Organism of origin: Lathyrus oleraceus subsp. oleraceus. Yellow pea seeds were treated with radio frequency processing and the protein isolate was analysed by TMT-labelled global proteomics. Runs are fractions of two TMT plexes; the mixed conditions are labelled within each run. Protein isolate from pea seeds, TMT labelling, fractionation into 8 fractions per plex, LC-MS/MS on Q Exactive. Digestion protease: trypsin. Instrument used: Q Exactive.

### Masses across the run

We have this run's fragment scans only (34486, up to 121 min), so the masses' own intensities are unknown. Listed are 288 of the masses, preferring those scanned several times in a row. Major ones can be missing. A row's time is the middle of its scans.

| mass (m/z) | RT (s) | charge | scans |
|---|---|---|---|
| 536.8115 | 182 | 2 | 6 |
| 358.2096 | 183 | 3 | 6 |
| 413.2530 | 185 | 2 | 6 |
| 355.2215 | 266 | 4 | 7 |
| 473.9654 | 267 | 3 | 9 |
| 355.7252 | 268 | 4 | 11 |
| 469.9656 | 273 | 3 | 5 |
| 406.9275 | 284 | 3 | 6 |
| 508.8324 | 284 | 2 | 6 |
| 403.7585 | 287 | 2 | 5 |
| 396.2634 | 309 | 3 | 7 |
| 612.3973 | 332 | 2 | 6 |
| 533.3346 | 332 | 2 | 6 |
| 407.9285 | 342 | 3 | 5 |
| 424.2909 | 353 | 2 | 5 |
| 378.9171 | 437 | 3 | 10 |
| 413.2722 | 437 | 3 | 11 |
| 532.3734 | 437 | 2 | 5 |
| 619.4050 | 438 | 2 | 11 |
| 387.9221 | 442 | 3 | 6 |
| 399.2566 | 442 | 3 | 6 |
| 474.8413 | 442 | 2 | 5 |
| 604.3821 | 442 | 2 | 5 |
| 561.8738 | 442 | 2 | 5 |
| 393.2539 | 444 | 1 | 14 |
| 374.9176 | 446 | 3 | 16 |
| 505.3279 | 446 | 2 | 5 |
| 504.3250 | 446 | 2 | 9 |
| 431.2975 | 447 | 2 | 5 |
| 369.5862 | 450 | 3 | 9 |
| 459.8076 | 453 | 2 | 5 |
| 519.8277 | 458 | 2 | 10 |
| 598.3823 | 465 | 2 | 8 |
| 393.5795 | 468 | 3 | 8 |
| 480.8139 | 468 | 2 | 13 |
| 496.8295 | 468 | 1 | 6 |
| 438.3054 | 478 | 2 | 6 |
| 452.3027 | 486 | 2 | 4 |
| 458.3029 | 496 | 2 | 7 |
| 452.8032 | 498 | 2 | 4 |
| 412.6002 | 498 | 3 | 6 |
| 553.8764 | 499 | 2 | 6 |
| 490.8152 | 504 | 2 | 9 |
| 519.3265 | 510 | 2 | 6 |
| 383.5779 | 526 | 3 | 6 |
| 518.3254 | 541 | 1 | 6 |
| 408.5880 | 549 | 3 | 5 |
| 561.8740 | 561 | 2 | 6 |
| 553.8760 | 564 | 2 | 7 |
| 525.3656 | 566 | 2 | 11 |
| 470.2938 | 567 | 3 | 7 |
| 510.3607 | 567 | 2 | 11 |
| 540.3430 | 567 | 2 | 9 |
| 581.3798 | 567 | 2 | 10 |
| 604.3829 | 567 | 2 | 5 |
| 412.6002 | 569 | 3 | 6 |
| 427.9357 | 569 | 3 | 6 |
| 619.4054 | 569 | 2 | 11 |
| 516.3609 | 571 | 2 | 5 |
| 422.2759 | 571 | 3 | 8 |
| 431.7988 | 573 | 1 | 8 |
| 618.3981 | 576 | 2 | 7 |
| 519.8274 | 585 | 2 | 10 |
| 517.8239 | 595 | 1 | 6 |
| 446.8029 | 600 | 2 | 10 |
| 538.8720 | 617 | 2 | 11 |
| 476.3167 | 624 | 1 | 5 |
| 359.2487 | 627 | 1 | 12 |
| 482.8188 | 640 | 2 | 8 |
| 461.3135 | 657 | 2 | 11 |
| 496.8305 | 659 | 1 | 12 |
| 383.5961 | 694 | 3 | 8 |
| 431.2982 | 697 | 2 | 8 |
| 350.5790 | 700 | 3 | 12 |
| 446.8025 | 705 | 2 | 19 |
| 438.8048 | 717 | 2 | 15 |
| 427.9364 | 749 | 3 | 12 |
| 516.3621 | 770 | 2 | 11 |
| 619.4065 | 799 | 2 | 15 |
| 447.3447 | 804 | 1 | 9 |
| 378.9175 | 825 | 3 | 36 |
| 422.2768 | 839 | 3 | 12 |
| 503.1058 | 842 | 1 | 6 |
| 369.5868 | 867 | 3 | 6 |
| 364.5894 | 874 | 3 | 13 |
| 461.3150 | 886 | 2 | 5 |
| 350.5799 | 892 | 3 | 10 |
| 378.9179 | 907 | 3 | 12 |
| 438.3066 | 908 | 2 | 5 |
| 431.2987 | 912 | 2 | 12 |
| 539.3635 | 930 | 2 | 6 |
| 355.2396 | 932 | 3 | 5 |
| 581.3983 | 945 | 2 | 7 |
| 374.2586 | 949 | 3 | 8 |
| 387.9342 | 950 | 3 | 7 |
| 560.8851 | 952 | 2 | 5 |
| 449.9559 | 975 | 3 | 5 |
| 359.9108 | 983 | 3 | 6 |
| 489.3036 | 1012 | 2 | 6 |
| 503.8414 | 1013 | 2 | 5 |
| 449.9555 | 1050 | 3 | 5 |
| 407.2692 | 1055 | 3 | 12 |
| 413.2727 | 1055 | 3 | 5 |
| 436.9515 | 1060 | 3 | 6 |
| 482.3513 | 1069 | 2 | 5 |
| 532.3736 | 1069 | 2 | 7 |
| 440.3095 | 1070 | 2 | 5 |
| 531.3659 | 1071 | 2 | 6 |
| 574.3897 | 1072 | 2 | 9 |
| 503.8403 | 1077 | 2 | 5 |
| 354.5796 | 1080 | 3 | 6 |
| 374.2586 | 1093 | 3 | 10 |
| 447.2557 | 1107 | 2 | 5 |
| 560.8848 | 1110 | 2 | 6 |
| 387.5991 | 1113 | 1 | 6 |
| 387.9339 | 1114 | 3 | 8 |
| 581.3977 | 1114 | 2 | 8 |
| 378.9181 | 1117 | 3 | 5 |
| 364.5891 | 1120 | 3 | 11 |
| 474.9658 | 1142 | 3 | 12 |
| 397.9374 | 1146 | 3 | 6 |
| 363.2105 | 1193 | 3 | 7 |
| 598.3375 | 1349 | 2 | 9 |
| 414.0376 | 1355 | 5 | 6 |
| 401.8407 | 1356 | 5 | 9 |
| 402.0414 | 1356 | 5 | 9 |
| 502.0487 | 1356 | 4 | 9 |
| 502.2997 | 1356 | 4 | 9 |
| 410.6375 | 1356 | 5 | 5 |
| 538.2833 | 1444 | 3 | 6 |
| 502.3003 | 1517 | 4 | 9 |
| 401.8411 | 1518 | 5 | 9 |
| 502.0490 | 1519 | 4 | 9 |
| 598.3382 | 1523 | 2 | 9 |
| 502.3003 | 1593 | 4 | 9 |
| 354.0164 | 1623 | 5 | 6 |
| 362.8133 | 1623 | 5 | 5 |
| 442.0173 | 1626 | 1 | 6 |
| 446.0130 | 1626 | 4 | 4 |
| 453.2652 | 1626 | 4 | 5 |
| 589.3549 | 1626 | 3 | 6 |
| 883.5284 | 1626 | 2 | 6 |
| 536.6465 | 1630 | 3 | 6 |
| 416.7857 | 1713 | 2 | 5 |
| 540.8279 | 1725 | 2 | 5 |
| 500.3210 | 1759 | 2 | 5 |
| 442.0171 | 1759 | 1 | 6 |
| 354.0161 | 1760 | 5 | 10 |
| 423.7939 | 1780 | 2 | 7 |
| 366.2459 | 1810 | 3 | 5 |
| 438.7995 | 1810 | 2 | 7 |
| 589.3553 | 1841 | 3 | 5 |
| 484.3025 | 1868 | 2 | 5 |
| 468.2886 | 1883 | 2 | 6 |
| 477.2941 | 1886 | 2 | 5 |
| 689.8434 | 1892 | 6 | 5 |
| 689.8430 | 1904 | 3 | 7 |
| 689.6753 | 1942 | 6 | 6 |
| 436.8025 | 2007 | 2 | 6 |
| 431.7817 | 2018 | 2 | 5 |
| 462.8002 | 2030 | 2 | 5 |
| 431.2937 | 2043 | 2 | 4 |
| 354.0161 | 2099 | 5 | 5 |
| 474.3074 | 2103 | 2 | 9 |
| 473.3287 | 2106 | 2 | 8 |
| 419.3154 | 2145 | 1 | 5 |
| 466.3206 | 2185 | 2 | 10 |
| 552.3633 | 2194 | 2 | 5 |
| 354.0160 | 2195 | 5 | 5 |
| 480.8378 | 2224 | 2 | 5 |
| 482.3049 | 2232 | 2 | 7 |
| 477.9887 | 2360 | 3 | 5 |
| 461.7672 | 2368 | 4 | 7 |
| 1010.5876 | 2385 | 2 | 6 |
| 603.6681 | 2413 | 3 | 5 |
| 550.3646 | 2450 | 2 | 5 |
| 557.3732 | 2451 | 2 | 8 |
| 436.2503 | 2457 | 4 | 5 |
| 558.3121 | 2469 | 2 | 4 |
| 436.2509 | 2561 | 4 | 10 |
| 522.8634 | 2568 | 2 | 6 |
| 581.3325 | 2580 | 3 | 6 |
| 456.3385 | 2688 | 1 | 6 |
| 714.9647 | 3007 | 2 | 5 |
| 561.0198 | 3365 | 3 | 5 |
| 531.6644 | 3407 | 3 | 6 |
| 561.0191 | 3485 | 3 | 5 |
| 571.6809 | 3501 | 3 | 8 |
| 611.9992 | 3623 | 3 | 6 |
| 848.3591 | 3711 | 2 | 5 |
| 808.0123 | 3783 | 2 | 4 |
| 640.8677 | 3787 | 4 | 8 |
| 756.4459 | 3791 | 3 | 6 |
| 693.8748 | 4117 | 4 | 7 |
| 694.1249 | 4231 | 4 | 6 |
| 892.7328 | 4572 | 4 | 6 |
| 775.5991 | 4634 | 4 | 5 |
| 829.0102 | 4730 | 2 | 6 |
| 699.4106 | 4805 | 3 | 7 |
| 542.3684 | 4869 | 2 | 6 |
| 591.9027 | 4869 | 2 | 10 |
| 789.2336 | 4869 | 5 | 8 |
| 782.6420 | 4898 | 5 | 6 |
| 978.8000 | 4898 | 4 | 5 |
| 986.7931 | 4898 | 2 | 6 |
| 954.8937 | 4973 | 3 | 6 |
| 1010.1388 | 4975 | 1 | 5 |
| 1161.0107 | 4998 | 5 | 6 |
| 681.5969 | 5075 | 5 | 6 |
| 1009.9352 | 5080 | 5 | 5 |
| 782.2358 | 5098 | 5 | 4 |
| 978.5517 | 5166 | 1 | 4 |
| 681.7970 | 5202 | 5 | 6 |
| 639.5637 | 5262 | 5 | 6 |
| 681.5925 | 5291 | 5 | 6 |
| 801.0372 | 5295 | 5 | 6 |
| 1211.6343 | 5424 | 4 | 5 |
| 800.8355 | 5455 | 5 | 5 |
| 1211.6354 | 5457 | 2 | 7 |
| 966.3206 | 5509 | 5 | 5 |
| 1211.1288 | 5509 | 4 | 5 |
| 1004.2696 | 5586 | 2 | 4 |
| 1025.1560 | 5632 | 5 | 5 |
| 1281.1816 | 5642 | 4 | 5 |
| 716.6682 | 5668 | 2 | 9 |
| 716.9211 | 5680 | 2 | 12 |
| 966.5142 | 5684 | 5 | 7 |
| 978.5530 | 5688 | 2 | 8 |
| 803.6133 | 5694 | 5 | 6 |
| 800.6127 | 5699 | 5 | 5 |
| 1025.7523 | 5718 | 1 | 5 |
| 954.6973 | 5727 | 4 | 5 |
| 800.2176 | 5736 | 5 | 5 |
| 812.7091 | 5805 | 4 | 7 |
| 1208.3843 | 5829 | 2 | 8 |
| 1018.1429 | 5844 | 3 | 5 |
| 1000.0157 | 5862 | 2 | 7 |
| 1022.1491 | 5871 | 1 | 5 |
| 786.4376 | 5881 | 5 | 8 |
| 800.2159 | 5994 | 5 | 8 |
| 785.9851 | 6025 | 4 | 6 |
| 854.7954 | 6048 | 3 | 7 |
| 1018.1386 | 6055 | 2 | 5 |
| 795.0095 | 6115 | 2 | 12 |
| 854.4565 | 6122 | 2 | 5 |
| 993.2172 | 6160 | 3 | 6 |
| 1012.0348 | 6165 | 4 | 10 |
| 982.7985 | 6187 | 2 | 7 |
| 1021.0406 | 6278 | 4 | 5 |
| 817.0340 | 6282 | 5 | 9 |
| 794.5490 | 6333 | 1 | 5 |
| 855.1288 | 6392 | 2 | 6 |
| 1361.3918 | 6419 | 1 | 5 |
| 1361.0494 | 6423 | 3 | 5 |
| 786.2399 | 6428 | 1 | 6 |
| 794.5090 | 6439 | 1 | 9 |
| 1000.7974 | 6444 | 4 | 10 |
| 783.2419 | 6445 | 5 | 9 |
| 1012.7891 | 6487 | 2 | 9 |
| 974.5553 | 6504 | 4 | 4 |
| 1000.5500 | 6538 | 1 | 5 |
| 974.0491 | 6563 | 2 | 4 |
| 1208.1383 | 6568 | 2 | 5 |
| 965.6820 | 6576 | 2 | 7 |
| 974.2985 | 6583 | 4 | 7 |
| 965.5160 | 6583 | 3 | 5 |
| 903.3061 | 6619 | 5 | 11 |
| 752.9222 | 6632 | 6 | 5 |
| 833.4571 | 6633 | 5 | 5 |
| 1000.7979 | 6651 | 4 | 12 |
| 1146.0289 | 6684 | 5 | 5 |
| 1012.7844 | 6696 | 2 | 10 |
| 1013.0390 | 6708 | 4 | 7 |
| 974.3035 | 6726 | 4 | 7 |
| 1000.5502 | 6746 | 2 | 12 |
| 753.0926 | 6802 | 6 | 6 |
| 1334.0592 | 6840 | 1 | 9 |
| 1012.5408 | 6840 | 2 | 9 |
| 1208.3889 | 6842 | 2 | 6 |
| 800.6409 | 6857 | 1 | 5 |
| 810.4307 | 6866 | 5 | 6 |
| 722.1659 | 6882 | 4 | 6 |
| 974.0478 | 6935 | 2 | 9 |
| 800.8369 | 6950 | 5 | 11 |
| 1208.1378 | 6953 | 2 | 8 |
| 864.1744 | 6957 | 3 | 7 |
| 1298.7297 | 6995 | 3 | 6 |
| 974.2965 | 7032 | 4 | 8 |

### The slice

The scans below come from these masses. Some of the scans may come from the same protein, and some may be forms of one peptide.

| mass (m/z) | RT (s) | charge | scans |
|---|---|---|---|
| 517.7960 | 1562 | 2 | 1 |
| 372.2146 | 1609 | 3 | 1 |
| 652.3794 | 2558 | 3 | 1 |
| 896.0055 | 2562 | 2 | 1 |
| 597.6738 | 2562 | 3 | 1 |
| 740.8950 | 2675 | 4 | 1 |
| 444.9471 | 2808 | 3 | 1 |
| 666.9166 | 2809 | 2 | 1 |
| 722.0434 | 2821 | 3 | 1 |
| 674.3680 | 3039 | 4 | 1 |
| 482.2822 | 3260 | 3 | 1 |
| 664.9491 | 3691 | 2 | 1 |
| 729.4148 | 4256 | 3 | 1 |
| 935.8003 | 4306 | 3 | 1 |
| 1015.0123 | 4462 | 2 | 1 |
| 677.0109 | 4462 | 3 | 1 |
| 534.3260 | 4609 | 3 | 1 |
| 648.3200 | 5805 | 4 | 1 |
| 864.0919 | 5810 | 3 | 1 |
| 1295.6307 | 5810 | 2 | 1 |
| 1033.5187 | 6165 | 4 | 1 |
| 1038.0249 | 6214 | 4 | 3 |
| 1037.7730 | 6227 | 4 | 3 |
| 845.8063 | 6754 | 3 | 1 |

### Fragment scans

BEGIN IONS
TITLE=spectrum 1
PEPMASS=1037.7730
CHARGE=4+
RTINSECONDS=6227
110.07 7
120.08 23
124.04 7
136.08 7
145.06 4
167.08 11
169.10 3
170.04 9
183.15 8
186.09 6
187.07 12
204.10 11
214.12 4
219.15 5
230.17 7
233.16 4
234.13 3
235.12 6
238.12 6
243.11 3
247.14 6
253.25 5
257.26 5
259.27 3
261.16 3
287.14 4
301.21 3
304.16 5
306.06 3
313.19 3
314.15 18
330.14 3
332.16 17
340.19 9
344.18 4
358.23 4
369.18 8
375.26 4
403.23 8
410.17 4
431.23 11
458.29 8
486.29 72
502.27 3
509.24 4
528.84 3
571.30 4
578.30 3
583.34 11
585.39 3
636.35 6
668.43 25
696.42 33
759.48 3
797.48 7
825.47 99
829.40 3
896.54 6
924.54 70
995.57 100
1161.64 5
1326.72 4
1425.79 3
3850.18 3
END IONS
Plausible peptides:
* [+229.1629]-AGQPIEVAPSFVFLASNQC[+45.9877]SSYITGQVLHPNGGTVVNA, 90%
Protein: NADPH-dependent aldehyde reductase 1 (KIW84_030484, A0A9D4XPH4)
What each peak is:
* 110.07 = immonium H
* 120.08 = immonium F
* 136.08 = immonium Y
* 169.10 = int(AP)
* 186.09 = y2-H2O
* 187.07 = y2-NH3
* 204.10 = y2
* 214.12 = int(VN)
* 219.15 = int(FV-CO)
* 230.17 = intact tag
* 233.16 = int(FL-CO)
* 235.12 = int(HP)
* 243.11 = int(NQ)
* 247.14 = int(FV)
* 261.16 = int(FL)
* 287.14 = int(TGQ)
* 301.21 = b1
* 313.19 = int(VVN)
* 314.15 = int(PSF-H2O)
* 330.14 = int(SNQ)
* 332.16 = int(PSF)
* 340.19 = int(PIE)
* 358.23 = b2
* 431.23 = int(PSFV)
* 458.29 = a3
* 486.29 = b3
* 578.30 = int(PSFVF)
* 583.34 = b4
* 668.43 = a5
* 696.42 = b5
* 797.48 = a6
* 825.47 = b6
* 896.54 = a7
* 924.54 = b7
* 995.57 = b8
* 1161.64 = b10-H2O
* 1326.72 = b11
* 1425.79 = b12

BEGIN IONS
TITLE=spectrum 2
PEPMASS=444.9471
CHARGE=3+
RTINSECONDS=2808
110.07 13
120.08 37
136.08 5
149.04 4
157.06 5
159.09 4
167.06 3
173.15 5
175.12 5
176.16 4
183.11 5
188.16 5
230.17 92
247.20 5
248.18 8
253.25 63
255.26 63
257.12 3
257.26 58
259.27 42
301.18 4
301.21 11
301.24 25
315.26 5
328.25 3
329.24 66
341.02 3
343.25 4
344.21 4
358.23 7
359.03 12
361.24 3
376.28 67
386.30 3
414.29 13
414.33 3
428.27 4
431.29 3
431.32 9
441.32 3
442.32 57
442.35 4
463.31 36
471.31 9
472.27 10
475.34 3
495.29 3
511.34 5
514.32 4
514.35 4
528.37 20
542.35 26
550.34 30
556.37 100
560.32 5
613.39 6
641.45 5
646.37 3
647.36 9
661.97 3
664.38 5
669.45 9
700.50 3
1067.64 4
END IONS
Plausible peptides:
* (+229.16)-VLNLNSSK(+229.16), 99%
Protein: Granule-bound starch synthase 1, chloroplastic/amyloplastic (Q43092)
What each peak is:
* 230.17 = intact tag
* 301.24 = a1
* 329.24 = b1
* 376.28 = y1
* 414.33 = a2
* 442.32 = b2
* 463.31 = y2
* 528.37 = a3
* 550.34 = y3
* 556.37 = b3
* 641.45 = a4
* 646.37 = y4-H2O
* 647.36 = y4-NH3
* 664.38 = y4
* 669.45 = b4

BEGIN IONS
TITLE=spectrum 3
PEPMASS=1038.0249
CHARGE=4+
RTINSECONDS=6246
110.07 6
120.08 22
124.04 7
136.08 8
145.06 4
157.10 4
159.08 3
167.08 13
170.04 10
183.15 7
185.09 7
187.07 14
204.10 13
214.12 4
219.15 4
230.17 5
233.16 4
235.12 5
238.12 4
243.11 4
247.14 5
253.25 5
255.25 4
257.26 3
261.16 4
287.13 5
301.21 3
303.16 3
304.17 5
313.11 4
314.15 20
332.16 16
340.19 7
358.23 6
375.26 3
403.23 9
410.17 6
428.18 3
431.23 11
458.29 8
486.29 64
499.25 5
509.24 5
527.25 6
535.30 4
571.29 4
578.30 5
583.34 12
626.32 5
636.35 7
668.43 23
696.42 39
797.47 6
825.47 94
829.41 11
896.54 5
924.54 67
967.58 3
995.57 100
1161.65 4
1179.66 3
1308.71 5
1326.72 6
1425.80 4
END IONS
Against scan 1, the neutral mass is about 1.01 Da heavier. Recurring here: scan 1's b4, b5, b6, b7, b8, b11, b12 and y2.
Plausible peptides:
* [+229.1629]-AGQPIEVAPSFVFLASNQC[+45.9877]SSYITGQVLHPN[+0.9840]GGTVVNA, 75%
Protein: NADPH-dependent aldehyde reductase 1 (KIW84_030484, A0A9D4XPH4), if the peptide is right
What each peak is:
* 110.07 = immonium H
* 120.08 = immonium F
* 136.08 = immonium Y
* 157.10 = int(PS-CO)
* 159.08 = int(AS)
* 167.08 = int(PS-H2O)
* 185.09 = int(PS)
* 187.07 = y2-NH3
* 204.10 = y2
* 214.12 = int(VN)
* 219.15 = int(FV-CO)
* 230.17 = intact tag
* 233.16 = int(FL-CO)
* 235.12 = int(HP)
* 243.11 = int(NQ)
* 247.14 = int(FV)
* 261.16 = int(FL)
* 287.13 = int(TGQ)
* 301.21 = b1
* 303.16 = y3
* 314.15 = int(PSF-H2O)
* 332.16 = int(PSF)
* 340.19 = int(PIE)
* 358.23 = b2
* 428.18 = int(PN[+0.9840]GGT)
* 431.23 = int(PSFV)
* 458.29 = a3
* 486.29 = b3
* 527.25 = int(PN[+0.9840]GGTV)
* 578.30 = int(PSFVF)
* 583.34 = b4
* 668.43 = a5
* 696.42 = b5
* 797.47 = a6
* 825.47 = b6
* 829.41 = y9
* 896.54 = a7
* 924.54 = b7
* 967.58 = a8
* 995.57 = b8
* 1161.65 = b10-H2O
* 1179.66 = b10
* 1308.71 = b11-H2O
* 1326.72 = b11
* 1425.80 = b12

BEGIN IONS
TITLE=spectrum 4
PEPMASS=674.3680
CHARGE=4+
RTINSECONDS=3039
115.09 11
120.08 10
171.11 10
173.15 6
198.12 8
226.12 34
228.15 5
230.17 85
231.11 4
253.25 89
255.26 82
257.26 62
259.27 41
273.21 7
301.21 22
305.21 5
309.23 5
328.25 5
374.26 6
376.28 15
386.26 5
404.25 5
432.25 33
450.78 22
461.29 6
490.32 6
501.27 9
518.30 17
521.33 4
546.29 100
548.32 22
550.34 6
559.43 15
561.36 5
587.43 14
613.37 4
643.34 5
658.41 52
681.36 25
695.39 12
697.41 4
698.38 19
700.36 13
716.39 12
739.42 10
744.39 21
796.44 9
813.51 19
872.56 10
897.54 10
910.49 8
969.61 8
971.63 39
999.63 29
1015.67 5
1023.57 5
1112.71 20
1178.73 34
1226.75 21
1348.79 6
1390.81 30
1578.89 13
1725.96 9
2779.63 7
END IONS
Plausible peptides:
* (+229.16)-AMNPTPQFTSPDYK(+229.16)PANK(+229.16), 99%
Protein: NADPH-dependent aldehyde reductase 1 (KIW84_030484, A0A9D4XPH4)
What each peak is:
* 120.08 = immonium F
* 230.17 = intact tag
* 273.21 = a1
* 301.21 = b1
* 376.28 = y1
* 404.25 = a2
* 432.25 = b2
* 490.32 = y2
* 518.30 = a3
* 546.29 = b3
* 561.36 = y3
* 643.34 = b4
* 658.41 = y4
* 716.39 = a5
* 739.42 = y9++
* 744.39 = b5
* 1015.67 = y5
* 1178.73 = y6
* 1390.81 = y8
* 1578.89 = y10
* 1725.96 = y11

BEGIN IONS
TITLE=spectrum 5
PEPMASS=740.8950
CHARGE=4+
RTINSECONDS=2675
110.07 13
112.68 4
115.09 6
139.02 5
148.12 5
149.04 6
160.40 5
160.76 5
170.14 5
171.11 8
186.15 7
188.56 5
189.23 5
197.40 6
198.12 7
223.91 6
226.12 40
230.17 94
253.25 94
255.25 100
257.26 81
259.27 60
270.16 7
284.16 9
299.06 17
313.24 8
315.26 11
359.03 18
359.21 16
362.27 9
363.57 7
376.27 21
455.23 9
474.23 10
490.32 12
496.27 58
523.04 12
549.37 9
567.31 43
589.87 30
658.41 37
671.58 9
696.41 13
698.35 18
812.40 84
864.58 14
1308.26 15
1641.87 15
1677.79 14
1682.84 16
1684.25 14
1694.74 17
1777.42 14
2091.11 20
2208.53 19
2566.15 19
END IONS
Against scan 4, the neutral mass is about 266.11 Da heavier. Recurring here: scan 4's y1, y2 and y4. Moved by the same mass: that scan's b1 to 567.31 (b3 here), b2 to 698.35 (b4 here), b3 to 812.40 (b5 here).
Plausible peptides:
* (+229.16)-EHAMNPTPQFTSPDYK(+229.16)PANK(+229.16), 99%
Protein: NADPH-dependent aldehyde reductase 1 (KIW84_030484, A0A9D4XPH4)
What each peak is:
* 110.07 = immonium H
* 230.17 = intact tag
* 284.16 = b3++
* 359.21 = b1
* 376.27 = y1
* 455.23 = b6++
* 474.23 = int(TPQF)
* 490.32 = y2
* 496.27 = b2
* 567.31 = b3
* 589.87 = y6++
* 658.41 = y4
* 698.35 = b4
* 812.40 = b5

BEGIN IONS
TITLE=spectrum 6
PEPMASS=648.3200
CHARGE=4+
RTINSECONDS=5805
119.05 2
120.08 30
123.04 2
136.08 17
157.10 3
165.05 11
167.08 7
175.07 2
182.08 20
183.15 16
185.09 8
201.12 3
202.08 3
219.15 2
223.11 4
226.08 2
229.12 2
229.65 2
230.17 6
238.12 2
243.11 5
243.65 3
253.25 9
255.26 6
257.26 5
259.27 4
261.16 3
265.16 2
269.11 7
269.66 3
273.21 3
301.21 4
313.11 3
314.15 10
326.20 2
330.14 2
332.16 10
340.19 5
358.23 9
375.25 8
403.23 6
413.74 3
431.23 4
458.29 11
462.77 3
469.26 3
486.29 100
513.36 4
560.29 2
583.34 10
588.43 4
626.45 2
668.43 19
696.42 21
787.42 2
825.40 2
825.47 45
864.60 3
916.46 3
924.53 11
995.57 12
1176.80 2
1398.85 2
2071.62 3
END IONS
Against scan 1, this peptide measures about 1557.81 Da lighter. Recurring here: scan 1's b1, b2, b3, b4, b5, b6, b7 and b8.
Plausible peptides:
* [+229.1629]-AGQPIEVAPSFVFLASNQC[+45.9877]SSY, 90%
Protein: NADPH-dependent aldehyde reductase 1 (KIW84_030484, A0A9D4XPH4)
What each peak is:
* 120.08 = immonium F
* 136.08 = immonium Y
* 157.10 = int(PS-CO)
* 167.08 = int(PS-H2O)
* 175.07 = int(SS)
* 182.08 = y1
* 185.09 = int(PS)
* 201.12 = int(EV-CO)
* 202.08 = int(SN)
* 229.12 = int(EV)
* 230.17 = intact tag
* 243.11 = int(NQ)
* 261.16 = int(FL)
* 269.11 = y2
* 273.21 = a1
* 301.21 = b1
* 314.15 = int(PSF-H2O)
* 330.14 = int(SNQ)
* 332.16 = int(PSF)
* 340.19 = int(PIE)
* 358.23 = b2
* 431.23 = int(PSFV)
* 458.29 = a3
* 469.26 = b3-NH3
* 486.29 = b3
* 583.34 = b4
* 668.43 = a5
* 696.42 = b5
* 825.47 = b6
* 924.53 = b7
* 995.57 = b8

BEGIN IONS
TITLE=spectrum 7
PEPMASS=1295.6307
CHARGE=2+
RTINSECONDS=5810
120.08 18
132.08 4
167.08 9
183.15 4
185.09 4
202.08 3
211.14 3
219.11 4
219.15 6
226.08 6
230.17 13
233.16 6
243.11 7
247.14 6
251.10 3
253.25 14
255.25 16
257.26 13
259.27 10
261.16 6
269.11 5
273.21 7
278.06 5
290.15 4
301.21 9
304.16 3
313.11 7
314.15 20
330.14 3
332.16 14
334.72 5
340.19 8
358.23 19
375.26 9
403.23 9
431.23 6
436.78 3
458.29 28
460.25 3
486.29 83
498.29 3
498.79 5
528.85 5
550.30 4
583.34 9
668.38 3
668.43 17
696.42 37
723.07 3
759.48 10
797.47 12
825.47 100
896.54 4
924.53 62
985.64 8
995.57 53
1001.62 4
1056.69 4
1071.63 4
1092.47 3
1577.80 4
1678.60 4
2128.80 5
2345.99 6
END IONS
Same neutral mass as scan 6, in a different charge state and at about the same time. Shared peaks include that scan's b2, b3, b4, b5, b6, b7, b8 and y2.
Plausible peptides:
* [+229.1629]-AGQPIEVAPSFVFLASNQC[+45.9877]SSY, 90%
Protein: NADPH-dependent aldehyde reductase 1 (KIW84_030484, A0A9D4XPH4)
What each peak is:
* 120.08 = immonium F
* 167.08 = int(PS-H2O)
* 183.15 = int(PI-CO)
* 185.09 = int(PS)
* 202.08 = int(SN)
* 211.14 = int(PI)
* 219.15 = int(FV-CO)
* 230.17 = intact tag
* 233.16 = int(FL-CO)
* 243.11 = int(NQ)
* 247.14 = int(FV)
* 251.10 = y2-H2O
* 261.16 = int(FL)
* 269.11 = y2
* 273.21 = a1
* 278.06 = int(QC[+45.9877])
* 301.21 = b1
* 314.15 = int(PSF-H2O)
* 330.14 = int(SNQ)
* 332.16 = int(PSF)
* 340.19 = int(PIE)
* 358.23 = b2
* 431.23 = int(PSFV)
* 458.29 = a3
* 486.29 = b3
* 583.34 = b4
* 668.43 = a5
* 696.42 = b5
* 797.47 = a6
* 825.47 = b6
* 896.54 = a7
* 924.53 = b7
* 995.57 = b8

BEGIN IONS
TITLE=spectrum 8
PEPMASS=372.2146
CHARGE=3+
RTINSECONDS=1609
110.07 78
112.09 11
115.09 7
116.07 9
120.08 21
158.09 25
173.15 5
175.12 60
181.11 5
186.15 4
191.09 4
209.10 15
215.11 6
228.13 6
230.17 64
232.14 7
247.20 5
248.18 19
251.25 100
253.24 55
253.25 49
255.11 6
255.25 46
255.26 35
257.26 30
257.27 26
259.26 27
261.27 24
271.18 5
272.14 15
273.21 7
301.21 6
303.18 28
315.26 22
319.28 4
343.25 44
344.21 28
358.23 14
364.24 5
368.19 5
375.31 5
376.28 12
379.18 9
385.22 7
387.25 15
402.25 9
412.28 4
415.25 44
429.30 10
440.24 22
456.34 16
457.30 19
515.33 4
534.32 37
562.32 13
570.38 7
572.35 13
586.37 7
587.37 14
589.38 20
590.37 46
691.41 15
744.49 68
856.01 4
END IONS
Plausible peptides:
* (+229.16)-AGGFIHAGR, 98%
Protein: protein-serine/threonine phosphatase (KIW84_051137, A0A9D4WNS0)
What each peak is:
* 110.07 = immonium H
* 112.09 = immonium R-NH3
* 120.08 = immonium F
* 158.09 = y1-NH3
* 175.12 = y1
* 215.11 = y2-NH3
* 230.17 = intact tag
* 232.14 = y2
* 273.21 = a1
* 301.21 = b1
* 303.18 = y3
* 358.23 = b2
* 387.25 = a3
* 415.25 = b3
* 440.24 = y4
* 534.32 = a4
* 562.32 = b4

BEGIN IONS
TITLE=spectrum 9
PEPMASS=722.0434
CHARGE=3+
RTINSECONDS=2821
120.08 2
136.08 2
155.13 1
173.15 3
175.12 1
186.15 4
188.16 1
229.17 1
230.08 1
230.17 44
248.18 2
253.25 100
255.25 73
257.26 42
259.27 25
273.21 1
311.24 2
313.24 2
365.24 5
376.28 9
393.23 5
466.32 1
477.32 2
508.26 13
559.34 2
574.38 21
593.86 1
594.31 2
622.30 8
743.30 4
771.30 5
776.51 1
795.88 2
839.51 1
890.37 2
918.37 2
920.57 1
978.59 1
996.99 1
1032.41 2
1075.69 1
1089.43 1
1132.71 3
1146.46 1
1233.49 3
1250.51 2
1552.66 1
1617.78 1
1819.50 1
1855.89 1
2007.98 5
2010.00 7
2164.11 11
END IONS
Plausible peptides:
* [+229.1629]-YDNC[+45.9877]FNGGSK[+229.1629]PTK[+229.1629], 90%
Protein: Alpha-galactosidase (KIW84_033899, A0A9D4XZU2)
What each peak is:
* 120.08 = immonium F
* 136.08 = immonium Y
* 230.17 = intact tag
* 365.24 = a1
* 376.28 = y1
* 393.23 = b1
* 466.32 = y4++
* 477.32 = y2
* 508.26 = b2
* 559.34 = int(GGSK[+229.1629])
* 574.38 = y3
* 594.31 = a3
* 622.30 = b3
* 743.30 = a4
* 771.30 = b4
* 795.88 = b10++
* 890.37 = a5
* 918.37 = b5
* 1032.41 = b6
* 1075.69 = y6
* 1089.43 = b7
* 1132.71 = y7
* 1146.46 = b8
* 1233.49 = b9
* 2164.11 = precursor

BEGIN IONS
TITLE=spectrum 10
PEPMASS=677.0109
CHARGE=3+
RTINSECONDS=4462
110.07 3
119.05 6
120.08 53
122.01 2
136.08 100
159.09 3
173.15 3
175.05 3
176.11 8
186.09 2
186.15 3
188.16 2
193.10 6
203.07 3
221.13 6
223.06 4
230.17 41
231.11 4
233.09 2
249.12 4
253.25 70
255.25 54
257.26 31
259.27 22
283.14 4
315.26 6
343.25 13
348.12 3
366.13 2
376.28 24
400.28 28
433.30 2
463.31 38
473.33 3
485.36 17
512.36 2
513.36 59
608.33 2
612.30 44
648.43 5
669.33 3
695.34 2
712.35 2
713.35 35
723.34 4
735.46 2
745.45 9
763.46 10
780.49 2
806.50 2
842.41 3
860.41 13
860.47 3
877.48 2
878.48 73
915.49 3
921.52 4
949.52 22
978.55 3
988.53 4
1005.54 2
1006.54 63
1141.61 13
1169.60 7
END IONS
Plausible peptides:
* [+229.1629]-LGIYSDAGYFTC[+45.9877]SK[+229.1629], 90%
Protein: Alpha-galactosidase (KIW84_033899, A0A9D4XZU2)
What each peak is:
* 120.08 = immonium F
* 136.08 = immonium Y
* 203.07 = int(SD)
* 221.13 = int(FT-CO)
* 230.17 = intact tag
* 231.11 = int(FT-H2O)
* 249.12 = int(FT)
* 315.26 = a1
* 343.25 = b1
* 348.12 = int(YSD-H2O)
* 366.13 = int(YSD)
* 376.28 = y1
* 400.28 = b2
* 463.31 = y2
* 485.36 = a3
* 513.36 = b3
* 612.30 = y3
* 695.34 = y4-H2O
* 713.35 = y4
* 735.46 = a5
* 745.45 = b5-H2O
* 763.46 = b5
* 842.41 = y5-H2O
* 860.41 = y5
* 860.47 = b6-H2O
* 878.48 = b6
* 921.52 = a7
* 949.52 = b7
* 978.55 = a8
* 988.53 = b8-H2O
* 1006.54 = b8
* 1141.61 = a9
* 1169.60 = b9

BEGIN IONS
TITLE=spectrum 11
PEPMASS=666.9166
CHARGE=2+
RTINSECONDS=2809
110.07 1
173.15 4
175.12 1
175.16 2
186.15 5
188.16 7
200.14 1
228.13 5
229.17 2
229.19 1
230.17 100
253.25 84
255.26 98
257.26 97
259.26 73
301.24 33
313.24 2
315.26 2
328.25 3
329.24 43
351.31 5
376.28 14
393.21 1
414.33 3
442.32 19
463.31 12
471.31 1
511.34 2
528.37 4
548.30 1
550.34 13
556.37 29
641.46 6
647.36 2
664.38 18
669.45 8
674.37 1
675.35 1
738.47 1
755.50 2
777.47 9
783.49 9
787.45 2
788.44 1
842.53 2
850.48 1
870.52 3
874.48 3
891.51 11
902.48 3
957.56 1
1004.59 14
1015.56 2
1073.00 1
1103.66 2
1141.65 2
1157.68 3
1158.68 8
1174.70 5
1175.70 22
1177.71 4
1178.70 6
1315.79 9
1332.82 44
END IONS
Same neutral mass as scan 2, in a different charge state and at about the same time. Shared peaks include scan 2's b1, b2, b3, b4, y1, y2, y3 and y4.
Plausible peptides:
* (+229.16)-VLNLNSSK(+229.16), 99%
Protein: Granule-bound starch synthase 1, chloroplastic/amyloplastic (Q43092)
What each peak is:
* 230.17 = intact tag
* 301.24 = a1
* 329.24 = b1
* 376.28 = y1
* 414.33 = a2
* 442.32 = b2
* 463.31 = y2
* 528.37 = a3
* 550.34 = y3
* 556.37 = b3
* 641.46 = a4
* 647.36 = y4-NH3
* 664.38 = y4
* 669.45 = b4
* 755.50 = a5
* 777.47 = y5
* 783.49 = b5
* 842.53 = a6
* 870.52 = b6
* 874.48 = y6-NH3
* 891.51 = y6
* 957.56 = b7
* 1004.59 = y7
* 1332.82 = precursor

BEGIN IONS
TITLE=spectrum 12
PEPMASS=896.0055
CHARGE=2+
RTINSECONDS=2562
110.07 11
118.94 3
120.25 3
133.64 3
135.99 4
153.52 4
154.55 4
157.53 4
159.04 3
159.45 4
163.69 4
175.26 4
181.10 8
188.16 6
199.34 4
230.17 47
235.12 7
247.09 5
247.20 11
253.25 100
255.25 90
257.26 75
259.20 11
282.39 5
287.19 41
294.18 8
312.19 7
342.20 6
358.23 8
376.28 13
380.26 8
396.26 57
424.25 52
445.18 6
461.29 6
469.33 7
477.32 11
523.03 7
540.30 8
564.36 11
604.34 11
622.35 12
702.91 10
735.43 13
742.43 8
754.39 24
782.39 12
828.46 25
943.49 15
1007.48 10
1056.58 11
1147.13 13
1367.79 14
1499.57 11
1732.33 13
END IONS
Plausible peptides:
* (+229.16)-GHPTLIDYTSTK(+229.16), 99%
Protein: NADPH-dependent aldehyde reductase 1 (KIW84_030484, A0A9D4XPH4)
What each peak is:
* 110.07 = immonium H
* 230.17 = intact tag
* 259.20 = a1
* 287.19 = b1
* 294.18 = int(PTL-H2O)
* 312.19 = int(PTL)
* 342.20 = int(LID)
* 376.28 = y1
* 396.26 = a2
* 424.25 = b2
* 477.32 = y2
* 540.30 = int(PTLID)
* 564.36 = y3
* 604.34 = b4-H2O
* 622.35 = b4
* 735.43 = b5
* 828.46 = y5
* 943.49 = y6
* 1056.58 = y7

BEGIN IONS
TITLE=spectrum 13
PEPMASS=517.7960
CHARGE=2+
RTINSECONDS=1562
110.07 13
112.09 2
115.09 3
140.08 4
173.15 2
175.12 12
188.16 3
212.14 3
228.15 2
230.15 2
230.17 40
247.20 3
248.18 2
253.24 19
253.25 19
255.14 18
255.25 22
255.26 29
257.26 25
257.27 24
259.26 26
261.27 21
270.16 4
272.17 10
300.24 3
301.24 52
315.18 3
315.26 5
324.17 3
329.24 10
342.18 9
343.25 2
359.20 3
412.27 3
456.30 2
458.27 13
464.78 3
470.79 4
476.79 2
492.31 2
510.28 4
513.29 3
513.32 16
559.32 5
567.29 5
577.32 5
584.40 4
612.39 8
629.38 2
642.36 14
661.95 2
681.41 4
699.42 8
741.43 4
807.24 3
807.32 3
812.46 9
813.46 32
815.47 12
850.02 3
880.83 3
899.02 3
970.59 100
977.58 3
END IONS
Plausible peptides:
* (+229.16)-VM(+15.99)TVSPR, 99%
Protein: Granule-bound starch synthase 1, chloroplastic/amyloplastic (Q43092)
What each peak is:
* 112.09 = immonium R-NH3
* 175.12 = y1
* 230.17 = intact tag
* 255.14 = y2-NH3
* 272.17 = y2
* 301.24 = a1
* 329.24 = b1
* 342.18 = y3-NH3
* 359.20 = y3
* 412.27 = b2-CH4SO
* 458.27 = y4
* 513.32 = b3-CH4SO
* 559.32 = y5
* 577.32 = b3
* 612.39 = b4-CH4SO
* 642.36 = y6-CH4SO
* 699.42 = b5-CH4SO

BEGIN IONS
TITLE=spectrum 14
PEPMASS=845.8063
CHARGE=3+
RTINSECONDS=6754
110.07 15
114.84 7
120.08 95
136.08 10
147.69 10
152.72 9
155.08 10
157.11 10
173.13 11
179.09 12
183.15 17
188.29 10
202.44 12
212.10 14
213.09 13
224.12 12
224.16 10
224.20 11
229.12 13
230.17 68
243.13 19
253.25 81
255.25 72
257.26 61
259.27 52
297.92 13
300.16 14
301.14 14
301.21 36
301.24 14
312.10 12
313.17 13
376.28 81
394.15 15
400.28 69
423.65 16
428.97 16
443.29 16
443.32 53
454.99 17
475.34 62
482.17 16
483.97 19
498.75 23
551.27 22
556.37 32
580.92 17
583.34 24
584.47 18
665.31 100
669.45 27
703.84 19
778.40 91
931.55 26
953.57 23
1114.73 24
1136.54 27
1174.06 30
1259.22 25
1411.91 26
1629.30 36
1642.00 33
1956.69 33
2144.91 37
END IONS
Plausible peptides:
* [+229.1629]-AVC[+47.9847]NLFALEGATVVFTFVK[+229.1629], 40%
Protein: NADPH-dependent aldehyde reductase 1 (KIW84_030484, A0A9D4XPH4), if the peptide is right
What each peak is:
* 120.08 = immonium F
* 230.17 = intact tag
* 300.16 = int(LEG)
* 301.21 = b1
* 376.28 = y1
* 400.28 = b2
* 475.34 = y2
* 551.27 = b3
* 665.31 = b4
* 778.40 = b5

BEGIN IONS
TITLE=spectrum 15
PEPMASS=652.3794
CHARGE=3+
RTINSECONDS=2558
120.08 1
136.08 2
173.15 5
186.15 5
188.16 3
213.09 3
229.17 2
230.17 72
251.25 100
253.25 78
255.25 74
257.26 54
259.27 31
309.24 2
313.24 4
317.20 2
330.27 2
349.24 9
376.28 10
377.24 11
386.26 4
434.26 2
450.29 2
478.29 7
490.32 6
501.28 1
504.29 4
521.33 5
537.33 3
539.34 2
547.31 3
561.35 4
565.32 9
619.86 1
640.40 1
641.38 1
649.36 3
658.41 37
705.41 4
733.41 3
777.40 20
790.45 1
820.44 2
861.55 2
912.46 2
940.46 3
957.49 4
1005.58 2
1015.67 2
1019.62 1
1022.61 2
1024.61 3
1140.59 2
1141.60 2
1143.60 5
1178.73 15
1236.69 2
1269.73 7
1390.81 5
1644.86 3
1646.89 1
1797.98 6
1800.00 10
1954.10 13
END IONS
Relative to scan 4, the neutral mass is about 739.33 Da lighter. Recurring here: that scan's y1, y2, y3, y4, y5, y6 and y8.
Plausible peptides:
* (+229.16)-FTSPDYK(+229.16)PANK(+229.16), 99%
Protein: NADPH-dependent aldehyde reductase 1 (KIW84_030484, A0A9D4XPH4)
What each peak is:
* 120.08 = immonium F
* 136.08 = immonium Y
* 230.17 = intact tag
* 349.24 = a1
* 376.28 = y1
* 377.24 = b1
* 450.29 = a2
* 478.29 = b2
* 490.32 = y2
* 537.33 = a3
* 547.31 = b3-H2O
* 561.35 = y3
* 565.32 = b3
* 640.40 = y4-H2O
* 641.38 = y4-NH3
* 649.36 = b7++
* 658.41 = y4
* 733.41 = b9++
* 777.40 = b5
* 912.46 = a6
* 940.46 = b6
* 1015.67 = y5
* 1178.73 = y6
* 1390.81 = y8

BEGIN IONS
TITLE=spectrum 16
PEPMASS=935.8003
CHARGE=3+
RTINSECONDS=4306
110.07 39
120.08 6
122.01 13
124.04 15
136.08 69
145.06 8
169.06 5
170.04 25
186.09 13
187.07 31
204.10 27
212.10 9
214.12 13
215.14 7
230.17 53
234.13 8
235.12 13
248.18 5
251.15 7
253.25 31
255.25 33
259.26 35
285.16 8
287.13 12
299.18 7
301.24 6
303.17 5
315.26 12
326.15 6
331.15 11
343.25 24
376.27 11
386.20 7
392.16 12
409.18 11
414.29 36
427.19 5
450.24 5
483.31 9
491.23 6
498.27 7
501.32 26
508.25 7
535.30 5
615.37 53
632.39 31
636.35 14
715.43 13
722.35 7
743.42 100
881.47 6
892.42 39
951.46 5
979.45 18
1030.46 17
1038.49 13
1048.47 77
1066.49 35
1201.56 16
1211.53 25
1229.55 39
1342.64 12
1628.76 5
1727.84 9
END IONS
Plausible peptides:
* [+229.1629]-LASNQC[+45.9877]SSYITGQVLHPNGGTVVNA, 90%
Protein: NADPH-dependent aldehyde reductase 1 (KIW84_030484, A0A9D4XPH4)
What each peak is:
* 110.07 = immonium H
* 136.08 = immonium Y
* 186.09 = y2-H2O
* 187.07 = y2-NH3
* 204.10 = y2
* 212.10 = int(PN)
* 214.12 = int(VN)
* 215.14 = int(IT)
* 230.17 = intact tag
* 235.12 = int(HP)
* 251.15 = int(LH)
* 285.16 = y3-H2O
* 287.13 = int(TGQ)
* 303.17 = y3
* 315.26 = a1
* 326.15 = int(PNGG)
* 343.25 = b1
* 386.20 = int(TGQV)
* 414.29 = b2
* 427.19 = int(PNGGT)
* 483.31 = b3-H2O
* 501.32 = b3
* 615.37 = b4
* 715.43 = a5
* 743.42 = b5
* 892.42 = b6
* 951.46 = a7
* 979.45 = b7
* 1038.49 = a8
* 1048.47 = b8-H2O
* 1066.49 = b8
* 1201.56 = a9
* 1211.53 = b9-H2O
* 1229.55 = b9
* 1342.64 = b10
* 1628.76 = b13
* 1727.84 = b14

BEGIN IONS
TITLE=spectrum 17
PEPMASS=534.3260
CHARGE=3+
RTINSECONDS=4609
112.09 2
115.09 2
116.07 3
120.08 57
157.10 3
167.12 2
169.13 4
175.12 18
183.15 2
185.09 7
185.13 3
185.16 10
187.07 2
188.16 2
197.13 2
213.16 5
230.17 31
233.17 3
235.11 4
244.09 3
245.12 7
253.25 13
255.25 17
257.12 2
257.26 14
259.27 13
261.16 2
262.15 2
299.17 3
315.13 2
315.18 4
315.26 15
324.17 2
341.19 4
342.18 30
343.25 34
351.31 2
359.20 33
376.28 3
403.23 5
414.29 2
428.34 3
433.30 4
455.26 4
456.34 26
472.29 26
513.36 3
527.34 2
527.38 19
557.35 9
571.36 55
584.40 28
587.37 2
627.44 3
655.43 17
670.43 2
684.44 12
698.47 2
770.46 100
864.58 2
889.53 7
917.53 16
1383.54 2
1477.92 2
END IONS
Plausible peptides:
* (+229.16)-IIAGADFIVIPSR, 99%
Protein: Granule-bound starch synthase 1, chloroplastic/amyloplastic (Q43092)
What each peak is:
* 112.09 = immonium R-NH3
* 120.08 = immonium F
* 157.10 = int(PS-CO)
* 175.12 = y1
* 185.09 = int(PS)
* 185.13 = int(IA)
* 185.16 = int(IV-CO)
* 187.07 = int(AD)
* 213.16 = int(IV)
* 230.17 = intact tag
* 233.17 = int(FI-CO)
* 244.09 = int(GAD)
* 245.12 = y2-NH3
* 261.16 = int(FI)
* 262.15 = y2
* 315.13 = int(AGAD)
* 315.26 = a1
* 341.19 = y3-H2O
* 342.18 = y3-NH3
* 343.25 = b1
* 359.20 = y3
* 428.34 = a2
* 455.26 = y4-NH3
* 456.34 = b2
* 472.29 = y4
* 527.38 = b3
* 571.36 = y5
* 584.40 = b4
* 627.44 = a5
* 655.43 = b5
* 684.44 = y6
* 770.46 = b6
* 889.53 = a7
* 917.53 = b7

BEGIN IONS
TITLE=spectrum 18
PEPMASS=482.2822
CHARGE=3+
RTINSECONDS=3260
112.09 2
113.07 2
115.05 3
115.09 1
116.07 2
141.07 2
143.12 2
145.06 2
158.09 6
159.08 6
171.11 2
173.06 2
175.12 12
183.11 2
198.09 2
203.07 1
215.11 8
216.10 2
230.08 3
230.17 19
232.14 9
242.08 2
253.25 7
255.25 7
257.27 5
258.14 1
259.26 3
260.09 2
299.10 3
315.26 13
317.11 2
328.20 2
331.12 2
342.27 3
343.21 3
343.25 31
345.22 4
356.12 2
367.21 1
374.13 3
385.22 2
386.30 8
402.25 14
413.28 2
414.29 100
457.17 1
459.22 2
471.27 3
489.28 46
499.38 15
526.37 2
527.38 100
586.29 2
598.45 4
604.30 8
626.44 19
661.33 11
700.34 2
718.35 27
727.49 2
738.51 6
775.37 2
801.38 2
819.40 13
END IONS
Plausible peptides:
* (+229.16)-IALVTGGDSGIGR, 99%
Protein: NADPH-dependent aldehyde reductase 1 (KIW84_030484, A0A9D4XPH4)
What each peak is:
* 112.09 = immonium R-NH3
* 115.05 = int(GG)
* 141.07 = int(TG-H2O)
* 143.12 = int(GI-CO)
* 145.06 = int(SG)
* 158.09 = y1-NH3
* 159.08 = int(TG)
* 171.11 = int(GI)
* 173.06 = int(GD)
* 175.12 = y1
* 198.09 = int(TGG-H2O)
* 203.07 = int(DS)
* 215.11 = y2-NH3
* 216.10 = int(TGG)
* 230.08 = int(GGD)
* 230.17 = intact tag
* 232.14 = y2
* 242.08 = int(GDS-H2O)
* 258.14 = int(VTG)
* 260.09 = int(GDS)
* 315.26 = a1
* 317.11 = int(GGDS)
* 328.20 = y3-NH3
* 331.12 = int(TGGD)
* 343.25 = b1
* 345.22 = y3
* 385.22 = y4-NH3
* 386.30 = a2
* 402.25 = y4
* 414.29 = b2
* 471.27 = y5-H2O
* 489.28 = y5
* 499.38 = a3
* 527.38 = b3
* 586.29 = y6-H2O
* 598.45 = a4
* 604.30 = y6
* 626.44 = b4
* 661.33 = y7
* 700.34 = y8-H2O
* 718.35 = y8
* 727.49 = b5
* 801.38 = y9-H2O
* 819.40 = y9

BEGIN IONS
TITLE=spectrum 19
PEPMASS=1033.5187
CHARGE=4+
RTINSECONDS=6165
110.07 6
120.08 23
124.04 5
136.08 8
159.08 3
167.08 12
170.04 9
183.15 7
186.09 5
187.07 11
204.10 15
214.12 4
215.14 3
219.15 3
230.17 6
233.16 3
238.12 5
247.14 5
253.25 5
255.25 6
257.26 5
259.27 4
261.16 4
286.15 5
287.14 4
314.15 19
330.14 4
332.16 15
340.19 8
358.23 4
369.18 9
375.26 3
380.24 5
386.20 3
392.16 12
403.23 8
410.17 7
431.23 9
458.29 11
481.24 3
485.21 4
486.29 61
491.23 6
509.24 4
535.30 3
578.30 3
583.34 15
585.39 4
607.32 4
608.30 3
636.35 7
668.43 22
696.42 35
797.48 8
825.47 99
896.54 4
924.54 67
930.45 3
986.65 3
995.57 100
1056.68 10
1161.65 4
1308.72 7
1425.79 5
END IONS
Plausible peptides: not identified

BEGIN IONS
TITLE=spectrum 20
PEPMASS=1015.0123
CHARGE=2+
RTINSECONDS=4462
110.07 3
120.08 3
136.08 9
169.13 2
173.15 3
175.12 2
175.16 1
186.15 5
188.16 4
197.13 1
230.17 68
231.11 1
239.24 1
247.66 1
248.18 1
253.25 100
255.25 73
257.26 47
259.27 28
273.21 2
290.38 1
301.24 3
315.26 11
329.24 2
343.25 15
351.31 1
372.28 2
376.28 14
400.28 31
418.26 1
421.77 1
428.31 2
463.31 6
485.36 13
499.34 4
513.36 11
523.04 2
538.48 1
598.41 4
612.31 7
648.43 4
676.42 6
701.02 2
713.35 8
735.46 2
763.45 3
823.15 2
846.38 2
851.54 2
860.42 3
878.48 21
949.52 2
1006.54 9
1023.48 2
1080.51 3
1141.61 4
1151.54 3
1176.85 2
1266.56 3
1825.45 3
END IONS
The same neutral mass as scan 10, in a different charge state and at about the same time. Shared peaks include scan 10's b6, b7, b8, y1, y2, y3, y4 and y5.
Plausible peptides:
* [+229.1629]-LGIYSDAGYFTC[+45.9877]SK[+229.1629], 90%
Protein: Alpha-galactosidase (KIW84_033899, A0A9D4XZU2)
What each peak is:
* 120.08 = immonium F
* 136.08 = immonium Y
* 230.17 = intact tag
* 315.26 = a1
* 343.25 = b1
* 372.28 = a2
* 376.28 = y1
* 400.28 = b2
* 463.31 = y2
* 485.36 = a3
* 513.36 = b3
* 612.31 = y3
* 648.43 = a4
* 676.42 = b4
* 713.35 = y4
* 735.46 = a5
* 763.45 = b5
* 860.42 = y5
* 878.48 = b6
* 949.52 = b7
* 1006.54 = b8
* 1023.48 = y6
* 1080.51 = y7
* 1151.54 = y8
* 1266.56 = y9

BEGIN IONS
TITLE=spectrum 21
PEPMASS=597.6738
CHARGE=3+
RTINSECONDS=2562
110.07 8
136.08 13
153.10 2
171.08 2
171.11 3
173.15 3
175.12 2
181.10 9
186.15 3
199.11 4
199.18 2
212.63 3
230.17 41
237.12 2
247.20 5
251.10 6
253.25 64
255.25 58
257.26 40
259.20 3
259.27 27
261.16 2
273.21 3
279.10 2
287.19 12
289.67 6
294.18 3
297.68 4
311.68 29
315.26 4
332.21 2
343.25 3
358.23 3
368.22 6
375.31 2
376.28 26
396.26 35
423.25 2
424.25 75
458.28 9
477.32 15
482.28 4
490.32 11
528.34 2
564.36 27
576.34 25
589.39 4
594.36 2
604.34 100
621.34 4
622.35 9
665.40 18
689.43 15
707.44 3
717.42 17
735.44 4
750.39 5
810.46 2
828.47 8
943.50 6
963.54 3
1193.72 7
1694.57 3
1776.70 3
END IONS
The same neutral mass as scan 12, in a different charge state and at about the same time. Recurring here: that scan's b2, b4, b5, y1, y2, y3, y5 and y6.
Plausible peptides:
* (+229.16)-GHPTLIDYTSTK(+229.16), 99%
Protein: NADPH-dependent aldehyde reductase 1 (KIW84_030484, A0A9D4XPH4)
What each peak is:
* 110.07 = immonium H
* 136.08 = immonium Y
* 171.11 = int(PT-CO)
* 181.10 = int(PT-H2O)
* 199.11 = int(PT)
* 212.63 = b2++
* 230.17 = intact tag
* 251.10 = int(DY-CO)
* 259.20 = a1
* 261.16 = b3++
* 279.10 = int(DY)
* 287.19 = b1
* 311.68 = b4++
* 368.22 = b5++
* 376.28 = y1
* 396.26 = a2
* 424.25 = b2
* 477.32 = y2
* 482.28 = b7++
* 564.36 = y3
* 594.36 = a4
* 604.34 = b4-H2O
* 622.35 = b4
* 665.40 = y4
* 707.44 = a5
* 717.42 = b5-H2O
* 735.44 = b5
* 810.46 = y5-H2O
* 828.47 = y5
* 943.50 = y6
* 963.54 = b7

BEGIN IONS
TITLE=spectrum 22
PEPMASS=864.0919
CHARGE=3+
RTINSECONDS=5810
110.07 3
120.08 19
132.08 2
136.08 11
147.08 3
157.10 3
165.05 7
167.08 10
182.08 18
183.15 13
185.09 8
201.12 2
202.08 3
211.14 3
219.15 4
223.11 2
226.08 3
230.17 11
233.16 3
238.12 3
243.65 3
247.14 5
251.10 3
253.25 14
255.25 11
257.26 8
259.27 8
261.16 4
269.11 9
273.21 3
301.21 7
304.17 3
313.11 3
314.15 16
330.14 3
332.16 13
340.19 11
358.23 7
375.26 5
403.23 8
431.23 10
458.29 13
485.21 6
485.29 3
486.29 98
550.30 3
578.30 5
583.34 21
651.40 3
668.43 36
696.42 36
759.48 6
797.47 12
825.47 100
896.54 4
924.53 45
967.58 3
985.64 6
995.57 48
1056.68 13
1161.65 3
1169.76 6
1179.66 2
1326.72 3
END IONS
Same neutral mass as scan 6, in a different charge state and at about the same time. Recurring here: that scan's b3, b4, b5, b6, b7, b8, y1 and y2.
Plausible peptides:
* [+229.1629]-AGQPIEVAPSFVFLASNQC[+45.9877]SSY, 90%
Protein: NADPH-dependent aldehyde reductase 1 (KIW84_030484, A0A9D4XPH4)
What each peak is:
* 120.08 = immonium F
* 136.08 = immonium Y
* 157.10 = int(PS-CO)
* 167.08 = int(PS-H2O)
* 182.08 = y1
* 183.15 = int(PI-CO)
* 185.09 = int(PS)
* 202.08 = int(SN)
* 211.14 = int(PI)
* 219.15 = int(FV-CO)
* 230.17 = intact tag
* 233.16 = int(FL-CO)
* 247.14 = int(FV)
* 251.10 = y2-H2O
* 261.16 = int(FL)
* 269.11 = y2
* 273.21 = a1
* 301.21 = b1
* 314.15 = int(PSF-H2O)
* 330.14 = int(SNQ)
* 332.16 = int(PSF)
* 340.19 = int(PIE)
* 358.23 = b2
* 431.23 = int(PSFV)
* 458.29 = a3
* 486.29 = b3
* 578.30 = int(PSFVF)
* 583.34 = b4
* 668.43 = a5
* 696.42 = b5
* 797.47 = a6
* 825.47 = b6
* 896.54 = a7
* 924.53 = b7
* 967.58 = a8
* 995.57 = b8
* 1161.65 = b10-H2O
* 1179.66 = b10
* 1326.72 = b11

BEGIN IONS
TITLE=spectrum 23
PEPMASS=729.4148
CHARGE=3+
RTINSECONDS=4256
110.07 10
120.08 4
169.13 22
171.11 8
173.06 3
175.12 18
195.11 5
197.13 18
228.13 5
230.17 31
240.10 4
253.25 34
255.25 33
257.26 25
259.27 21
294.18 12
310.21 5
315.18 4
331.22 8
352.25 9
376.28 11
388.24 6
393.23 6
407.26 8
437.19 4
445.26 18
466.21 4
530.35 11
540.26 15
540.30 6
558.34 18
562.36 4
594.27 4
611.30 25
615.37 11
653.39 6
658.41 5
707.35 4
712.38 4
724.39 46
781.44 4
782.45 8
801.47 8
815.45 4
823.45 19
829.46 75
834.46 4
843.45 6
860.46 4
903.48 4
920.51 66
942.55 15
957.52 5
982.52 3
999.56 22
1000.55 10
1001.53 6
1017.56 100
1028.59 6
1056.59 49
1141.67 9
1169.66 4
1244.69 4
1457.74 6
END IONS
Plausible peptides:
* (+229.16)-TGGLGDVLGGLPPVLAGNGHR, 99%
Protein: Granule-bound starch synthase 1, chloroplastic/amyloplastic (Q43092)
What each peak is:
* 110.07 = immonium H
* 169.13 = int(PV-CO)
* 171.11 = int(GL)
* 173.06 = int(GD)
* 175.12 = y1
* 195.11 = int(PP)
* 197.13 = int(PV)
* 228.13 = int(GGL)
* 230.17 = intact tag
* 294.18 = int(PPV)
* 310.21 = int(PVL)
* 331.22 = b1
* 388.24 = b2
* 407.26 = int(LPPV)
* 445.26 = b3
* 466.21 = y4-NH3
* 530.35 = a4
* 540.26 = y5
* 558.34 = b4
* 594.27 = y6-NH3
* 611.30 = y6
* 615.37 = b5
* 707.35 = y7-NH3
* 712.38 = b6-H2O
* 724.39 = y7
* 801.47 = a7
* 823.45 = y8
* 829.46 = b7
* 903.48 = y9-NH3
* 920.51 = y9
* 942.55 = b8
* 999.56 = b9
* 1017.56 = y10
* 1028.59 = a10
* 1056.59 = b10
* 1141.67 = a11
* 1169.66 = b11
* 1244.69 = y13

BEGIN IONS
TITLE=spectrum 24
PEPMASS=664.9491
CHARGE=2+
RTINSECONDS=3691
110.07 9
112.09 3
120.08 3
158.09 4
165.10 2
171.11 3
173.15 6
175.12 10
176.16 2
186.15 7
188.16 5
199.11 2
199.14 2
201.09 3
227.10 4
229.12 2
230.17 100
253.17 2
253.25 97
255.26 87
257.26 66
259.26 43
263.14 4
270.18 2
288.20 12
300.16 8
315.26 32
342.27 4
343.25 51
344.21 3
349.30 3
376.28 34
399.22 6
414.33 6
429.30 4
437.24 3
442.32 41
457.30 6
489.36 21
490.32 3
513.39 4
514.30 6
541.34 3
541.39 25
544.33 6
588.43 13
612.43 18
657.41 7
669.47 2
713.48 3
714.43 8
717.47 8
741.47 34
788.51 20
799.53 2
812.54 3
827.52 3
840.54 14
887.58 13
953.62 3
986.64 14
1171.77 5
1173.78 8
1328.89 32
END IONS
Plausible peptides:
* (+229.16)-IVVAEVIK(+229.16), 99%
Protein: NADPH-dependent aldehyde reductase 1 (KIW84_030484, A0A9D4XPH4)
What each peak is:
* 230.17 = intact tag
* 270.18 = int(VVA)
* 300.16 = int(VAE)
* 315.26 = a1
* 343.25 = b1
* 376.28 = y1
* 399.22 = int(VVAE)
* 414.33 = a2
* 442.32 = b2
* 489.36 = y2
* 513.39 = a3
* 541.39 = b3
* 588.43 = y3
* 612.43 = b4
* 713.48 = a5
* 717.47 = y4
* 741.47 = b5
* 788.51 = y5
* 812.54 = a6
* 840.54 = b6
* 887.58 = y6
* 953.62 = b7
* 986.64 = y7
* 1328.89 = precursor

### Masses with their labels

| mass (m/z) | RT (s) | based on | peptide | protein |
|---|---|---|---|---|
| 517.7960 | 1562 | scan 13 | (+229.16)-VM(+15.99)TVSPR | Granule-bound starch synthase 1, chloroplastic/amyloplastic (Q43092) |
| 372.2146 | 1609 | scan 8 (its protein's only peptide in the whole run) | (+229.16)-AGGFIHAGR | protein-serine/threonine phosphatase (A0A9D4WNS0) (rests on one peptide) |
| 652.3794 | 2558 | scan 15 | (+229.16)-FTSPDYK(+229.16)PANK(+229.16) | NADPH-dependent aldehyde reductase 1 (A0A9D4XPH4) |
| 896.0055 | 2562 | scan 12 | (+229.16)-GHPTLIDYTSTK(+229.16) | NADPH-dependent aldehyde reductase 1 (A0A9D4XPH4) |
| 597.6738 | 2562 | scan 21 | (+229.16)-GHPTLIDYTSTK(+229.16) | NADPH-dependent aldehyde reductase 1 (A0A9D4XPH4) |
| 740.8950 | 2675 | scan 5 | (+229.16)-EHAMNPTPQFTSPDYK(+229.16)PANK(+229.16) | NADPH-dependent aldehyde reductase 1 (A0A9D4XPH4) |
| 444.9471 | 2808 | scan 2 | (+229.16)-VLNLNSSK(+229.16) | Granule-bound starch synthase 1, chloroplastic/amyloplastic (Q43092) |
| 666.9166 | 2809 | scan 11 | (+229.16)-VLNLNSSK(+229.16) | Granule-bound starch synthase 1, chloroplastic/amyloplastic (Q43092) |
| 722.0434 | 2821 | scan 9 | [+229.1629]-YDNC[+45.9877]FNGGSK[+229.1629]PTK[+229.1629] | Alpha-galactosidase (A0A9D4XZU2) |
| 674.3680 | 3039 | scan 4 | (+229.16)-AMNPTPQFTSPDYK(+229.16)PANK(+229.16) | NADPH-dependent aldehyde reductase 1 (A0A9D4XPH4) |
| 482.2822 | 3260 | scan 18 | (+229.16)-IALVTGGDSGIGR | NADPH-dependent aldehyde reductase 1 (A0A9D4XPH4) |
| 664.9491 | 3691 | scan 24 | (+229.16)-IVVAEVIK(+229.16) | NADPH-dependent aldehyde reductase 1 (A0A9D4XPH4) |
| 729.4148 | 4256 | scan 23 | (+229.16)-TGGLGDVLGGLPPVLAGNGHR | Granule-bound starch synthase 1, chloroplastic/amyloplastic (Q43092) |
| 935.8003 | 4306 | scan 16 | [+229.1629]-LASNQC[+45.9877]SSYITGQVLHPNGGTVVNA | NADPH-dependent aldehyde reductase 1 (A0A9D4XPH4) |
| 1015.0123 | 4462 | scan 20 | [+229.1629]-LGIYSDAGYFTC[+45.9877]SK[+229.1629] | Alpha-galactosidase (A0A9D4XZU2) |
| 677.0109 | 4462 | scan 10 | [+229.1629]-LGIYSDAGYFTC[+45.9877]SK[+229.1629] | Alpha-galactosidase (A0A9D4XZU2) |
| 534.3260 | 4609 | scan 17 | (+229.16)-IIAGADFIVIPSR | Granule-bound starch synthase 1, chloroplastic/amyloplastic (Q43092) |
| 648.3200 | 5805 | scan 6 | [+229.1629]-AGQPIEVAPSFVFLASNQC[+45.9877]SSY | NADPH-dependent aldehyde reductase 1 (A0A9D4XPH4) |
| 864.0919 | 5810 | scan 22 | [+229.1629]-AGQPIEVAPSFVFLASNQC[+45.9877]SSY | NADPH-dependent aldehyde reductase 1 (A0A9D4XPH4) |
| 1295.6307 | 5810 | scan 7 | [+229.1629]-AGQPIEVAPSFVFLASNQC[+45.9877]SSY | NADPH-dependent aldehyde reductase 1 (A0A9D4XPH4) |
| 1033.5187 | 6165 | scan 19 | not assigned | - |
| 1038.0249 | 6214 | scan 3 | [+229.1629]-AGQPIEVAPSFVFLASNQC[+45.9877]SSYITGQVLHPN[+0.9840]GGTVVNA (uncertain) | NADPH-dependent aldehyde reductase 1 (A0A9D4XPH4), if the peptide is right |
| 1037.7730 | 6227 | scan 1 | [+229.1629]-AGQPIEVAPSFVFLASNQC[+45.9877]SSYITGQVLHPNGGTVVNA | NADPH-dependent aldehyde reductase 1 (A0A9D4XPH4) |
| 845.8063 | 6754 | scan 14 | [+229.1629]-AVC[+47.9847]NLFALEGATVVFTFVK[+229.1629] (only a guess) | NADPH-dependent aldehyde reductase 1 (A0A9D4XPH4), if the peptide is right |

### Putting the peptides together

- Scans 1, 4, 5, 6, 7, 12, 15, 16, 18, 21, 22 and 24: 9 peptides of NADPH-dependent aldehyde reductase 1 (KIW84_030484, A0A9D4XPH4). These scans cover residues 20-39, 44-56, 115-122, 190-201 and 256-293 of its 293 residues. Scans 3 and 14 may belong here too.
- Scans 2, 11, 13, 17 and 23: 4 peptides of Granule-bound starch synthase 1, chloroplastic/amyloplastic (Q43092). These scans cover residues 92-119, 205-212 and 465-477 of its 603 residues.
- Scans 9, 10 and 20: 2 peptides of Alpha-galactosidase (KIW84_033899, A0A9D4XZU2). These scans cover residues 130-143 and 169-181 of its 405 residues.